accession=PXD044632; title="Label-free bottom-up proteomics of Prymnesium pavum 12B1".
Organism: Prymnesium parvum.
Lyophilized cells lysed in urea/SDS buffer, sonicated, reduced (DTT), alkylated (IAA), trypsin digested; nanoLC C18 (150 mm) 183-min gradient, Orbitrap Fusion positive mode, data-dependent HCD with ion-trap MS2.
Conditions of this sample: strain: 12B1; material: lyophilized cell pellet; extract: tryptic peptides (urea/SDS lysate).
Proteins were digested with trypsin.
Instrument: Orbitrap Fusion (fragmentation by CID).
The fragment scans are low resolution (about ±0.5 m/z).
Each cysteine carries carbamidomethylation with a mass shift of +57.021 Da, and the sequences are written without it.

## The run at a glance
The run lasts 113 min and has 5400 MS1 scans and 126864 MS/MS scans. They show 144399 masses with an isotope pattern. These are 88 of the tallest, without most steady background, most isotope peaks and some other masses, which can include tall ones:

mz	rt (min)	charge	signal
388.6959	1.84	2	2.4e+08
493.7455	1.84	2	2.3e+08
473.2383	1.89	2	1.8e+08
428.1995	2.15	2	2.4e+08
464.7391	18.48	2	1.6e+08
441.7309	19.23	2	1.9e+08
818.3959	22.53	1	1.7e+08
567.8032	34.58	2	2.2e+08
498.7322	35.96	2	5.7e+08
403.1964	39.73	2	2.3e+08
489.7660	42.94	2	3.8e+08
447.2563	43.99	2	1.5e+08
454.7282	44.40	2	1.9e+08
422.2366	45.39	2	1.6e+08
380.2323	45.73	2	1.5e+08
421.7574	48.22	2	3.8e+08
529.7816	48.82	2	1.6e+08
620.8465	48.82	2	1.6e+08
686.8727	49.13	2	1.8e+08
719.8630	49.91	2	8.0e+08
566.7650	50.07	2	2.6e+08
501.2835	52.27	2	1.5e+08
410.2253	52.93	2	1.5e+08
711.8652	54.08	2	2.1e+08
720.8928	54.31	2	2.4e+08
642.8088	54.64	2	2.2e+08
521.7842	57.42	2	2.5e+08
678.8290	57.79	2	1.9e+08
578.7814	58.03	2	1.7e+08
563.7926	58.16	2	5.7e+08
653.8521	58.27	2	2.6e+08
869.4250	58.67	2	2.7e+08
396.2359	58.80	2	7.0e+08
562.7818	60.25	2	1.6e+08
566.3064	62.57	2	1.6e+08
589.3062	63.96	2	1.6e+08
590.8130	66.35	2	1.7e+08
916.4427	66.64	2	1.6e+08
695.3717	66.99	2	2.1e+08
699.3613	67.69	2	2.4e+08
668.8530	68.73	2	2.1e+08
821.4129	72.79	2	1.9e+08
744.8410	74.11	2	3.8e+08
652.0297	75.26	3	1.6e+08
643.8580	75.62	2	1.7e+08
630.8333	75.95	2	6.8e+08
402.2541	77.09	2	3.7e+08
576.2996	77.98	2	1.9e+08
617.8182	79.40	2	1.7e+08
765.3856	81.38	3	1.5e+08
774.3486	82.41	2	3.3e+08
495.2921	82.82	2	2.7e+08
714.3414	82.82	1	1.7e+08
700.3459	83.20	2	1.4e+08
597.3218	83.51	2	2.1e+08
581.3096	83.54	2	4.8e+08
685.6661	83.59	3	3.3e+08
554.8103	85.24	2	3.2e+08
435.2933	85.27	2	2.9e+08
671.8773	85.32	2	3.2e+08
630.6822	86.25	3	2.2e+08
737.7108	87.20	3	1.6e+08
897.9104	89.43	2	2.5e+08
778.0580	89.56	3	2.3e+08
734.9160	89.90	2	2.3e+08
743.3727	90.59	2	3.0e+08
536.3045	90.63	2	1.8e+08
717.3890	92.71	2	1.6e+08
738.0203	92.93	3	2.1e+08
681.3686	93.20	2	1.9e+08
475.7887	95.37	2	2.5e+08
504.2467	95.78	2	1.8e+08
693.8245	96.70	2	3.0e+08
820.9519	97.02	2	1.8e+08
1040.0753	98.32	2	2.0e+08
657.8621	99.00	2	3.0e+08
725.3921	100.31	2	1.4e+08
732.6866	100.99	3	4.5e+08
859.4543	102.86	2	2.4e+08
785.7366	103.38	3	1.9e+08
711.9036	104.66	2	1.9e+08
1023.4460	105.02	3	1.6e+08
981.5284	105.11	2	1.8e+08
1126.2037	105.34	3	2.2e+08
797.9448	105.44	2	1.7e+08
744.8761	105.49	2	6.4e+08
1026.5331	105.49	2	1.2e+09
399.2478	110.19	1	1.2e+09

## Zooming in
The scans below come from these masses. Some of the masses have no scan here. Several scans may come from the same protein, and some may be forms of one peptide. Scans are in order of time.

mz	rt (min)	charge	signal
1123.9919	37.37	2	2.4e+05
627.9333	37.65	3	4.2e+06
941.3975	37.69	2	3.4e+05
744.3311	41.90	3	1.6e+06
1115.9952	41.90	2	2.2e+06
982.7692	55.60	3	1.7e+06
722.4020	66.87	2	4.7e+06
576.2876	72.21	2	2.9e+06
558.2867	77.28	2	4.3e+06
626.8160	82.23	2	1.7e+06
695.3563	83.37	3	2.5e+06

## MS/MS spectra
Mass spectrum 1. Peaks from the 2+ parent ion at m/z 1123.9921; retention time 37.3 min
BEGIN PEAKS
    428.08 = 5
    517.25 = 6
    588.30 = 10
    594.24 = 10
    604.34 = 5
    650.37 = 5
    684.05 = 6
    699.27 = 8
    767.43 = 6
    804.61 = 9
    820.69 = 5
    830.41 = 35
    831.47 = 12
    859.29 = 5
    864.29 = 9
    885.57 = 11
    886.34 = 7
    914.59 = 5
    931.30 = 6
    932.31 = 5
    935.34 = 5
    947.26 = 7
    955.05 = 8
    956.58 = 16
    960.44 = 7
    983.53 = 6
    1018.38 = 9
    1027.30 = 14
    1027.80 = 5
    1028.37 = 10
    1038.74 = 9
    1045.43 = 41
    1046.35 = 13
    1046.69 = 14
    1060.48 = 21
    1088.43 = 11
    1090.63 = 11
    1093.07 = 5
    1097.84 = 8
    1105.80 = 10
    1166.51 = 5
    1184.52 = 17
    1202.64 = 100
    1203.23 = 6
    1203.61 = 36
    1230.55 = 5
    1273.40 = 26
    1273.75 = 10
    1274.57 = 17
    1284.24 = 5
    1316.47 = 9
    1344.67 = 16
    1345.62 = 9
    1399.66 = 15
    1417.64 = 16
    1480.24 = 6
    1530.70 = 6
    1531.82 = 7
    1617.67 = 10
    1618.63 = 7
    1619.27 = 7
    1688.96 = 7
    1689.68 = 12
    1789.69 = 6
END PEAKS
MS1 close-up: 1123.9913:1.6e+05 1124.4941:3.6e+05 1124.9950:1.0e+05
Proposed sequence: EAEGATASGEAAP[Oxidation]ASTPADEAEAK
Confidence: speculative, 35%
Source protein: Uncharacterized protein (AB1Y20_015322, A0AB34K049), if the peptide is right
Identified fragments:
ion	m/z
y12	1202.64
b12	1045.43
y8	830.41
y12-H2O	1184.52
y14	1344.67
b16	1417.64
b16-H2O	1399.66
b12 M+1	1046.35
y8 M+1	831.47
y13	1273.75
y17	1617.67
y14 M+1	1345.62
b15	1316.47
y10	1018.38
b8-H2O	699.27
y17 M+1	1618.63
y16 M+1	1531.82
y19	1789.69
y16	1530.70

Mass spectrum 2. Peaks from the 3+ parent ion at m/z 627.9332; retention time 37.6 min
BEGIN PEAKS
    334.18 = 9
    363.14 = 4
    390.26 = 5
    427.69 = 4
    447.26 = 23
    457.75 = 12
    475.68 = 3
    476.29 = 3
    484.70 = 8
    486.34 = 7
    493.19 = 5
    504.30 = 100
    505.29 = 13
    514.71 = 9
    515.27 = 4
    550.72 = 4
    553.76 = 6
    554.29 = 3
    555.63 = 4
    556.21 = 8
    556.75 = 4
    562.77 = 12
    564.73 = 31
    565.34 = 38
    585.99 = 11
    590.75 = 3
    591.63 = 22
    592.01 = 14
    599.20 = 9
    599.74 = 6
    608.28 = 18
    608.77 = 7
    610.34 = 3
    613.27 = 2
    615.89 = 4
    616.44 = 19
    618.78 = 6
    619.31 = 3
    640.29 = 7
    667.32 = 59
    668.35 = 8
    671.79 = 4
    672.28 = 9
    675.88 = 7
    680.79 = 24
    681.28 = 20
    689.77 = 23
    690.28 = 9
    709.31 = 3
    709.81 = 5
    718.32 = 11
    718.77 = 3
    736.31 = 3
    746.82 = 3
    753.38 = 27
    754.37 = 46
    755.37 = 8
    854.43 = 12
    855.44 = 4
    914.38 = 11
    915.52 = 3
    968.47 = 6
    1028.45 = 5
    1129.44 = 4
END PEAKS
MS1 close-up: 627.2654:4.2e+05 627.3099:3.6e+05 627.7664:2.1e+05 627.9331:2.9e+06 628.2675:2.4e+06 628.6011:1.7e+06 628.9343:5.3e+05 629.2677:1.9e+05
Proposed sequence: AGDHCVITNCSYGGTNR
Confidence: firm, 99%
Source protein: plant cystathionine gamma-synthase (AB1Y20_010489, A0AB34IQY1)
Identified fragments:
ion	m/z
y5	504.30
y6	667.32
y7	754.37
y10(2+)	565.34
b10(2+)	564.73
b7	753.38
b12-H2O(2+)	680.79
b12(2+)	689.77
y4	447.26
b11(2+)	608.28
y5 M+1	505.29
y8(2+)	457.75
b8	854.43
b13(2+)	718.32
y8	914.38
y9(2+)	514.71
y6(2+)	334.18
y7 M+1	755.37
y6 M+1	668.35
b9(2+)	484.70
b6	640.29
y5-H2O	486.34
b9	968.47
y9	1028.45
y3	390.26
b8(2+)	427.69
b8 M+1	855.44
b4-H2O	363.14
y10	1129.44
y8 M+1	915.52
b14(2+)	746.82

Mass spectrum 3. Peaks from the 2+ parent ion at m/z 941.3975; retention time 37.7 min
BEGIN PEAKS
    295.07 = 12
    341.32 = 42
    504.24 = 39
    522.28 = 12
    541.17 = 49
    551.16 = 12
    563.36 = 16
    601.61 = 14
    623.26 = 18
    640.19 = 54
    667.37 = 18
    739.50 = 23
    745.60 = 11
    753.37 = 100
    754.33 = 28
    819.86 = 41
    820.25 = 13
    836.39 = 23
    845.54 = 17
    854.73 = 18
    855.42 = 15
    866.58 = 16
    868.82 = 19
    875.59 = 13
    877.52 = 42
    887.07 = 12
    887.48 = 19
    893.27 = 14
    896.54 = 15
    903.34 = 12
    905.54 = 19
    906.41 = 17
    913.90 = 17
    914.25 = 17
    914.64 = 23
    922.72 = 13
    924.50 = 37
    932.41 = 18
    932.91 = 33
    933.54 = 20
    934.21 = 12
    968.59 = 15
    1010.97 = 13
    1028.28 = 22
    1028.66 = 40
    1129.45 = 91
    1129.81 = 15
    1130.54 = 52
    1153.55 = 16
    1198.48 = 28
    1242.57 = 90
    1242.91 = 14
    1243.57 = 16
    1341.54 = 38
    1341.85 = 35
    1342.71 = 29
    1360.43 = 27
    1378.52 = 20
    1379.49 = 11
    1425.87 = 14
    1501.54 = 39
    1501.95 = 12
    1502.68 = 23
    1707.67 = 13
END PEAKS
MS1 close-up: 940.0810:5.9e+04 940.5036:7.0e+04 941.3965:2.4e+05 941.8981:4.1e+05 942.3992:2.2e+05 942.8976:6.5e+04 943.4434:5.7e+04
Same neutral mass as scan 2, at another charge and at about the same time. The peaks in common include scan 2's b6, b7, b9, y5, y6, y8, y9 and y10.
Proposed sequence: AGDHCVITNCSYGGTNR
Confidence: firm, 99%
Source protein: plant cystathionine gamma-synthase (AB1Y20_010489, A0AB34IQY1)
Identified fragments:
ion	m/z
b7	753.37
y10	1129.45
y11	1242.57
b6	640.19
b5	541.17
y15(2+)	877.52
y14(2+)	819.86
y9	1028.66
y5	504.24
y13	1501.54
y12	1341.54
b11-NH3	1198.48
b12-H2O	1360.43
b8-H2O	836.39
b12	1378.52
y6	667.37
precursor-H2O(2+)	932.41
y8	914.25
b9	968.59
b16	1707.67
b12 M+1	1379.49

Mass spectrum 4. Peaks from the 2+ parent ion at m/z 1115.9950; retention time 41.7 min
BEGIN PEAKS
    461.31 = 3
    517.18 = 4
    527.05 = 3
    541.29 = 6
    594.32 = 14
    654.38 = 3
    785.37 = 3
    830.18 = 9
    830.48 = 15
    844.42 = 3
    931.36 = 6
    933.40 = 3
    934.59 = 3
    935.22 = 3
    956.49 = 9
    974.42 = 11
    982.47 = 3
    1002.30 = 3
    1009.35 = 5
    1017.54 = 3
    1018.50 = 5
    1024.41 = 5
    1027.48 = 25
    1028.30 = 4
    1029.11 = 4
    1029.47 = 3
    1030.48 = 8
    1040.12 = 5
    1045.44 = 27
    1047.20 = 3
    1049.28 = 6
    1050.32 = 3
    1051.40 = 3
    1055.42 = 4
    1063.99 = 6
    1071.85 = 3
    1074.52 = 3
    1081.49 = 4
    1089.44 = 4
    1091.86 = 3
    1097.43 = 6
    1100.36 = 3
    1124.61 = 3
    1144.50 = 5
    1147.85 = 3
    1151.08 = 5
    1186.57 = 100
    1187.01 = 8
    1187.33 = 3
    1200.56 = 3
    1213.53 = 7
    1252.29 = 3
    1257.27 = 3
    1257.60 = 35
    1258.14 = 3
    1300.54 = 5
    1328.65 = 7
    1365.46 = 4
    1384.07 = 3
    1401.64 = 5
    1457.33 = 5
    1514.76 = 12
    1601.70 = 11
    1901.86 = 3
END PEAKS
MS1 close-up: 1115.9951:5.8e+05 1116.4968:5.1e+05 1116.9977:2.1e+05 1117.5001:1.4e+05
Proposed sequence: EAEGATASGEAAPASTPADEAEAK
Confidence: firm, 99%
Source protein: Uncharacterized protein (AB1Y20_015322, A0AB34K049)
Identified fragments:
ion	m/z
y12	1186.57
y13	1257.60
b12	1045.44
b12-H2O	1027.48
y8	830.48
y16	1514.76
b11	974.42
y17	1601.70
b11-H2O	956.49
y14	1328.65
b14	1213.53
b6-H2O	541.29
y9	931.36
y10	1018.50
b16	1401.64
b15	1300.54
b12-H2O M+1	1028.30
y11	1089.44
b13-H2O	1124.61
y21	1901.86
a12	1017.54

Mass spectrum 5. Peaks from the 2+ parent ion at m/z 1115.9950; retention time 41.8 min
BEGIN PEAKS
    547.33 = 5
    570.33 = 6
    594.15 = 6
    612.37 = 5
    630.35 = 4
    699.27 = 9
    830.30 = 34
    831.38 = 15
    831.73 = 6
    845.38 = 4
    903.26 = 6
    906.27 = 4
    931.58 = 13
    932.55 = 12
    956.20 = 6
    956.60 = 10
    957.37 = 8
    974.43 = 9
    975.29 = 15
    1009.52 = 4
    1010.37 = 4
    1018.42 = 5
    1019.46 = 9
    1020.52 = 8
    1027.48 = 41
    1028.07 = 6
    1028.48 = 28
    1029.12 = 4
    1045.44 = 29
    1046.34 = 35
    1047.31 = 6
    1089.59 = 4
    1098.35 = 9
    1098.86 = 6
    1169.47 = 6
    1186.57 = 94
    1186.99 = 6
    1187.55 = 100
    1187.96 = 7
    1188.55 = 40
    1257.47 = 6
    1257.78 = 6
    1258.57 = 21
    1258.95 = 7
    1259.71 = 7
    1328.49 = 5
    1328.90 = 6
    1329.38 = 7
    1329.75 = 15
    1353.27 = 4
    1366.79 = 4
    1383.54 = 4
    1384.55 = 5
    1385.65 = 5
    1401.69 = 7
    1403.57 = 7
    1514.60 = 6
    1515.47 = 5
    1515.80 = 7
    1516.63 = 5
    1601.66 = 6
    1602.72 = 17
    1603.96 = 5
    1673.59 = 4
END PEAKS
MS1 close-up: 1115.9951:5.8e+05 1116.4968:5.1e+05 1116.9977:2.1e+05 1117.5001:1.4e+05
The same precursor as scan 4 and at about the same time. Recurring here: that scan's b12, b16, y8, y9, y10, y11, y12 and y17.
Proposed sequence: EAEGATASGEAAPASTPADEAEAK
Confidence: good, 90%
Source protein: Uncharacterized protein (AB1Y20_015322, A0AB34K049)
Identified fragments:
ion	m/z
y12	1186.57
b12-H2O	1027.48
y8	830.30
b12	1045.44
y8 M+1	831.38
y9	931.58
b8-H2O	699.27
b11	974.43
b16	1401.69
b10	903.26
y12-NH3	1169.47
y17	1601.66
y5	547.33
b7-H2O	612.37
y10	1018.42
b7	630.35
y11	1089.59
b16-H2O	1383.54

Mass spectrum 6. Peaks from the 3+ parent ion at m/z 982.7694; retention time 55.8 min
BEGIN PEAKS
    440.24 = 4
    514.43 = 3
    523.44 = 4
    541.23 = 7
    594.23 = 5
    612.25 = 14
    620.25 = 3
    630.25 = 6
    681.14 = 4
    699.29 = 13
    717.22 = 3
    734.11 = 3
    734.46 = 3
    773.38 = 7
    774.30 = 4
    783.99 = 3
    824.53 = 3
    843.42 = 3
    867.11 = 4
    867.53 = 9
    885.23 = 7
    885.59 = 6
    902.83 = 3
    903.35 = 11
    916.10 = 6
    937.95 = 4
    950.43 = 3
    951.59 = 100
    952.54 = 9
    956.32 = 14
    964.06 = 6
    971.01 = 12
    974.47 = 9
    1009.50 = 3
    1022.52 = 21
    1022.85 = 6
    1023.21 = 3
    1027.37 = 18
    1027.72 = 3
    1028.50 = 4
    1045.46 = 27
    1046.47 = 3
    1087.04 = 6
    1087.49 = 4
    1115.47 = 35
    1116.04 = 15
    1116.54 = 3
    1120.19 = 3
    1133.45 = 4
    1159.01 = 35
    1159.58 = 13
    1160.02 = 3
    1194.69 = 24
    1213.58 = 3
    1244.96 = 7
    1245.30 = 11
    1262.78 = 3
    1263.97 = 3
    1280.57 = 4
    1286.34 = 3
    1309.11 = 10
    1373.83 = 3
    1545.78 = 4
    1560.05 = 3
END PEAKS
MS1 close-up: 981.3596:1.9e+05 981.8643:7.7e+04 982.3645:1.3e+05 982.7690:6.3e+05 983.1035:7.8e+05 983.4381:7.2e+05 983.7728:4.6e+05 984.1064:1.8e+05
Compared with scan 4, this peptide measures about 715.31 Da heavier. The peaks in common include that scan's b11, b12 and b14. Moved by the same mass: that scan's y8 to 1545.78 (y14 here).
Proposed sequence: EAEGATASGEAAPASTPADEAEAKTEEAER
Confidence: firm, 99%
Source protein: Uncharacterized protein (AB1Y20_015322, A0AB34K049)
Identified fragments:
ion	m/z
y18(2+)	951.59
y22(2+)	1115.47
y23(2+)	1159.01
b12	1045.46
y24(2+)	1194.69
y20(2+)	1022.52
b12-H2O	1027.37
b7-H2O	612.25
b11-H2O	956.32
b8-H2O	699.29
y25(2+)	1245.30
b10	903.35
y27(2+)	1309.11
y16(2+)	867.53
b11	974.47
b6-H2O	541.23
b7	630.25
y21(2+)	1087.04
b5-H2O	440.24
y14	1545.78
y26(2+)	1280.57
y10	1133.45
y17(2+)	902.83
y11	1262.78
b14	1213.58
y6	734.46
b12 M+1	1046.47
y28(2+)	1373.83
y11 M+1	1263.97

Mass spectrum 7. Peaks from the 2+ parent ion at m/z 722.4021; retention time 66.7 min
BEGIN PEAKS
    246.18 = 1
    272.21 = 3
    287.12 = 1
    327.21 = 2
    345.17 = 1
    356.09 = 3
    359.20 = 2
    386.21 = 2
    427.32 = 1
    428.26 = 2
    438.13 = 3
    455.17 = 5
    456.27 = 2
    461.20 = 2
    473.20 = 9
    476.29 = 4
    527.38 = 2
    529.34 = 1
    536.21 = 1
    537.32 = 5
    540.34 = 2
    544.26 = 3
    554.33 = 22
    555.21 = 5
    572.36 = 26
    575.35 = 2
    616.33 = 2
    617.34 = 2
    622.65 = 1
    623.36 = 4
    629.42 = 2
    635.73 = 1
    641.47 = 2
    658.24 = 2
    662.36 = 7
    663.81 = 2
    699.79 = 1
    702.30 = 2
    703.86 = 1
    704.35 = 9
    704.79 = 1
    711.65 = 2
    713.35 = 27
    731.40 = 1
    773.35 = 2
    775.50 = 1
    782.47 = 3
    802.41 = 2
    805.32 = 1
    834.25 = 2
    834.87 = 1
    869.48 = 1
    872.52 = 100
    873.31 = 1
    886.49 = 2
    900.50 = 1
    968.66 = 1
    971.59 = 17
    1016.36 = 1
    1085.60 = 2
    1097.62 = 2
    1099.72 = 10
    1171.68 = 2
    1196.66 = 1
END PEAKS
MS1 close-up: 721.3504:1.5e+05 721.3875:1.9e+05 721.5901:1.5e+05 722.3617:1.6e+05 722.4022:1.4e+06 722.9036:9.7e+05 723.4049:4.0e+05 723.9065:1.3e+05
Proposed sequence: VSGTQVPISVEVTK
Confidence: firm, 99%
Source protein: Nucleoid-associated protein (AB1Y20_021387, A0AB34JLF3)
Identified fragments:
ion	m/z
y8	872.52
precursor-H2O(2+)	713.35
b6	572.36
b6-H2O	554.33
y9	971.59
y10	1099.72
b5	473.20
y6	662.36
b5-H2O	455.17
y4	476.29
b8	782.47
a6	544.26
b11	1097.62
y5	575.35
b4-H2O	327.21

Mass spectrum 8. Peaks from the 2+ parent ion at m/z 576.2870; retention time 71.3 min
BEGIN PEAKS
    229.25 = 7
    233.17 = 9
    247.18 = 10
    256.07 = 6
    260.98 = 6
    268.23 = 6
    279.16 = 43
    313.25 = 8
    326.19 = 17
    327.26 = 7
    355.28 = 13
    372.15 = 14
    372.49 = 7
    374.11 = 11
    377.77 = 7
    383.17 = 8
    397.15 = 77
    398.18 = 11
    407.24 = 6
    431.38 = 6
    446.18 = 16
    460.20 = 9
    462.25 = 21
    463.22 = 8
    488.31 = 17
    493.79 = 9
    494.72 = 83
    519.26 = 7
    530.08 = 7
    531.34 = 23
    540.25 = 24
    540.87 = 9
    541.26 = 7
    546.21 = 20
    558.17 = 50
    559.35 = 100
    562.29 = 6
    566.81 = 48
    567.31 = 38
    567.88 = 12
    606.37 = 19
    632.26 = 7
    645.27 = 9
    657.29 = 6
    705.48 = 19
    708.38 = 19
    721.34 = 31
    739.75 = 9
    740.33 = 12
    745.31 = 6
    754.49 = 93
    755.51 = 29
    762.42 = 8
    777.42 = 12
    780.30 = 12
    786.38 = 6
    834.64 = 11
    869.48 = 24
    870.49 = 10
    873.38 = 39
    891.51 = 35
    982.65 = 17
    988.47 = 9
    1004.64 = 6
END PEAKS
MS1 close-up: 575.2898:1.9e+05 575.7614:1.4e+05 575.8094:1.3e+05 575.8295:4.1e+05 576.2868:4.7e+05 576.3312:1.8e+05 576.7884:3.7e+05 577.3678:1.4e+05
Proposed sequence: YPGLDSFPQK
Confidence: firm, 99%
Source protein: plant cystathionine gamma-synthase (AB1Y20_010489, A0AB34IQY1)
Identified fragments:
ion	m/z
y9(2+)	494.72
precursor-H2O(2+)	566.81
y8	891.51
y6	721.34
b5	546.21
y5	606.37
y8(2+)	446.18
y3	372.15
y3-NH3	355.28
b7	780.30
y7	834.64
a2	233.17
y9	988.47
b7-H2O	762.42
y4	519.26
b2	260.98
b4	431.38

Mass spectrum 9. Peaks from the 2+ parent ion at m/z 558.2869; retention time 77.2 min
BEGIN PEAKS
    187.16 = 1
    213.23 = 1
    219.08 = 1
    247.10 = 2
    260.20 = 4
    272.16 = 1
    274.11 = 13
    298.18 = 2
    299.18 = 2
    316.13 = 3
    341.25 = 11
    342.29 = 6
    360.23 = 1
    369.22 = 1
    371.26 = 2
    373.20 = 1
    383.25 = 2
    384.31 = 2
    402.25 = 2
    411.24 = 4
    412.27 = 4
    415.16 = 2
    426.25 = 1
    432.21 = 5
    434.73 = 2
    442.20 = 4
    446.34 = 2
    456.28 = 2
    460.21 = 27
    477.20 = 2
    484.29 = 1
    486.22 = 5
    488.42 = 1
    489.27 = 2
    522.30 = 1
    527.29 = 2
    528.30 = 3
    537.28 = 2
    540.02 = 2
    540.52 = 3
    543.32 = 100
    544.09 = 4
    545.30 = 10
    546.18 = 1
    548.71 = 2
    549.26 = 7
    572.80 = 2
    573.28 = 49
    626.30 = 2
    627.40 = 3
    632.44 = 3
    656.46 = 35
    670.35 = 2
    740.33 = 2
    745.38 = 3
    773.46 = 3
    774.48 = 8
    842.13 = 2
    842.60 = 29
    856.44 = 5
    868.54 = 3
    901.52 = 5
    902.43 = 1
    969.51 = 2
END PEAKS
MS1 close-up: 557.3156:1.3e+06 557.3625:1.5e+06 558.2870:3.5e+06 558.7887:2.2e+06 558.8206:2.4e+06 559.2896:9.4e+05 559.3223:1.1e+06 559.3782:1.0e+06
Proposed sequence: SGEWIPGELK
Confidence: firm, 99%
Source protein: plant cystathionine gamma-synthase (AB1Y20_010489, A0AB34IQY1)
Identified fragments:
ion	m/z
y5	543.32
b5	573.28
y6	656.46
y7	842.60
b4	460.21
b3	274.11
a5	545.30
precursor-H2O(2+)	549.26
a4	432.21
b8	856.44
y8(2+)	486.22
y2	260.20
b4-H2O	442.20
y4	446.34
b9	969.51
y3-H2O	371.26

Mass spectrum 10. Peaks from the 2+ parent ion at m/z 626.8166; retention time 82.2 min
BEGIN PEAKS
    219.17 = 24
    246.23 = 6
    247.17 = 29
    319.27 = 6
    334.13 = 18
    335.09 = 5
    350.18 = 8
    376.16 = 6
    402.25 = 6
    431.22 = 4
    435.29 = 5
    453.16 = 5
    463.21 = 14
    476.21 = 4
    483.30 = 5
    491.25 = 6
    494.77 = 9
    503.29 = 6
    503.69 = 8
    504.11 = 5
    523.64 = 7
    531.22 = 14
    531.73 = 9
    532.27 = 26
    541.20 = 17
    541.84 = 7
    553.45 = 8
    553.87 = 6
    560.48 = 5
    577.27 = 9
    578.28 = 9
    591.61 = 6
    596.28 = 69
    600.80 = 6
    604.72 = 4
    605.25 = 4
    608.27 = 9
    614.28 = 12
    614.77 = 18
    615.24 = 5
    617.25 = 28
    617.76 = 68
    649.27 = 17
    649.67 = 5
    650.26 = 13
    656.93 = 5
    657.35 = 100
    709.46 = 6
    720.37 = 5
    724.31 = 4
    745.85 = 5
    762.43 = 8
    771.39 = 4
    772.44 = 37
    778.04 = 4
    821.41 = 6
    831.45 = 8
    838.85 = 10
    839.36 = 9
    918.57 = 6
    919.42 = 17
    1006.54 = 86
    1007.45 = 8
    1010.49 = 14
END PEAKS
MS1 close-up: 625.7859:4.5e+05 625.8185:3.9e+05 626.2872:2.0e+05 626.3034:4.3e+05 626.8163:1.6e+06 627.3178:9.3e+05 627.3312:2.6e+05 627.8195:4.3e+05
Proposed sequence: VFSFDPSAGVAR
Confidence: firm, 99%
Source protein: Uncharacterized protein (AB1Y20_022142, A0AB34JFH2)
Identified fragments:
ion	m/z
y7	657.35
y10	1006.54
b5	596.28
precursor-H2O(2+)	617.76
y8	772.44
b2	247.17
a2	219.17
b3	334.13
y9	919.42
b4-H2O	463.21
b5-H2O	578.28
y10-H2O(2+)	494.77
y11(2+)	577.27
b7-H2O	762.43
y10(2+)	503.69
y4	402.25
y2	246.23
y6	560.48

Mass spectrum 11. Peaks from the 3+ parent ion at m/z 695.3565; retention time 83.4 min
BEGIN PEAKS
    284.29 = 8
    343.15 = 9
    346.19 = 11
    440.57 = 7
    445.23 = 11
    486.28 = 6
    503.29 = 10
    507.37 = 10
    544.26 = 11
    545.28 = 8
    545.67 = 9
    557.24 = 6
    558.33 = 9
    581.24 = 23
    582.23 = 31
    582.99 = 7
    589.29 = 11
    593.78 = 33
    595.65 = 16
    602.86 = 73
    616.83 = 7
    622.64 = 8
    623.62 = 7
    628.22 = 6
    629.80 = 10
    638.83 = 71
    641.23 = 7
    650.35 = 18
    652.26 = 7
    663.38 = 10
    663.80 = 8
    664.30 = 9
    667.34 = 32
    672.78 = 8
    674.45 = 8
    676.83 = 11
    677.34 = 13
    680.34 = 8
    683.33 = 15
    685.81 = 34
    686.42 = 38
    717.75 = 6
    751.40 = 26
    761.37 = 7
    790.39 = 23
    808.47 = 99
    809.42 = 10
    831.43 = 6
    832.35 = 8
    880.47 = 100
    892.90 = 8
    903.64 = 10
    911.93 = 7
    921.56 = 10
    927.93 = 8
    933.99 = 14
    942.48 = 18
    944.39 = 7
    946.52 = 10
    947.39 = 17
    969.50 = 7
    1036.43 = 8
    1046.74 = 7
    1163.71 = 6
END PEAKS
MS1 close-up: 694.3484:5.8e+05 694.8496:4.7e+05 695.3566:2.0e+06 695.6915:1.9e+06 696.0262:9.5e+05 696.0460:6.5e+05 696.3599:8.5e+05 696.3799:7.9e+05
Proposed sequence: SLSPSHTAVPADIGTFDGIAK
Confidence: firm, 99%
Source protein: Uncharacterized protein (AB1Y20_022142, A0AB34JFH2)
Identified fragments:
ion	m/z
b9	880.47
y8	808.47
y12(2+)	602.86
b13(2+)	638.83
y12-H2O(2+) or y18-H2O(3+)	593.78
b14(2+)	667.34
b12(2+)	582.23
y7	751.40
a6	581.24
y8-H2O	790.39
y19(2+)	942.48
y6	650.35
y9	921.56
b13-H2O(2+)	629.80
y8 M+1	809.42
y5	503.29
y10	1036.43
y13(2+)	652.26
b20(2+)	969.50
b12	1163.71
y5-NH3	486.28
b15(2+)	717.75

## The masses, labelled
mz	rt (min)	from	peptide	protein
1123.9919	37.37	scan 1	EAEGATASGEAAP[Oxidation]ASTPADEAEAK (only a guess)	Uncharacterized protein (A0AB34K049), if the peptide is right
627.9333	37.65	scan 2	AGDHCVITNCSYGGTNR	plant cystathionine gamma-synthase (A0AB34IQY1)
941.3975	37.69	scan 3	AGDHCVITNCSYGGTNR	plant cystathionine gamma-synthase (A0AB34IQY1)
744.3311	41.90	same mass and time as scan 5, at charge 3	EAEGATASGEAAPASTPADEAEAK	Uncharacterized protein (A0AB34K049)
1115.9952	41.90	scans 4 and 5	EAEGATASGEAAPASTPADEAEAK	Uncharacterized protein (A0AB34K049)
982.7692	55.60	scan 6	EAEGATASGEAAPASTPADEAEAKTEEAER	Uncharacterized protein (A0AB34K049)
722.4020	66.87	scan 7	VSGTQVPISVEVTK	Nucleoid-associated protein (A0AB34JLF3)
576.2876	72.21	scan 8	YPGLDSFPQK	plant cystathionine gamma-synthase (A0AB34IQY1)
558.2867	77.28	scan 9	SGEWIPGELK	plant cystathionine gamma-synthase (A0AB34IQY1)
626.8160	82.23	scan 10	VFSFDPSAGVAR	Uncharacterized protein (A0AB34JFH2)
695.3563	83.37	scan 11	SLSPSHTAVPADIGTFDGIAK	Uncharacterized protein (A0AB34JFH2)

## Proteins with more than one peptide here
- Scans 2, 3, 8 and 9: 3 peptides of plant cystathionine gamma-synthase (AB1Y20_010489, A0AB34IQY1). These scans cover residues 29-38, 126-142 and 313-322 of its 422 residues.
- Scans 4, 5 and 6: 2 peptides of Uncharacterized protein (AB1Y20_015322, A0AB34K049). These scans cover residues 72-101 of its 136 residues. Scan 1 may belong here too.
- Scans 10 and 11: 2 peptides of Uncharacterized protein (AB1Y20_022142, A0AB34JFH2). These scans cover residues 102-134 of its 255 residues.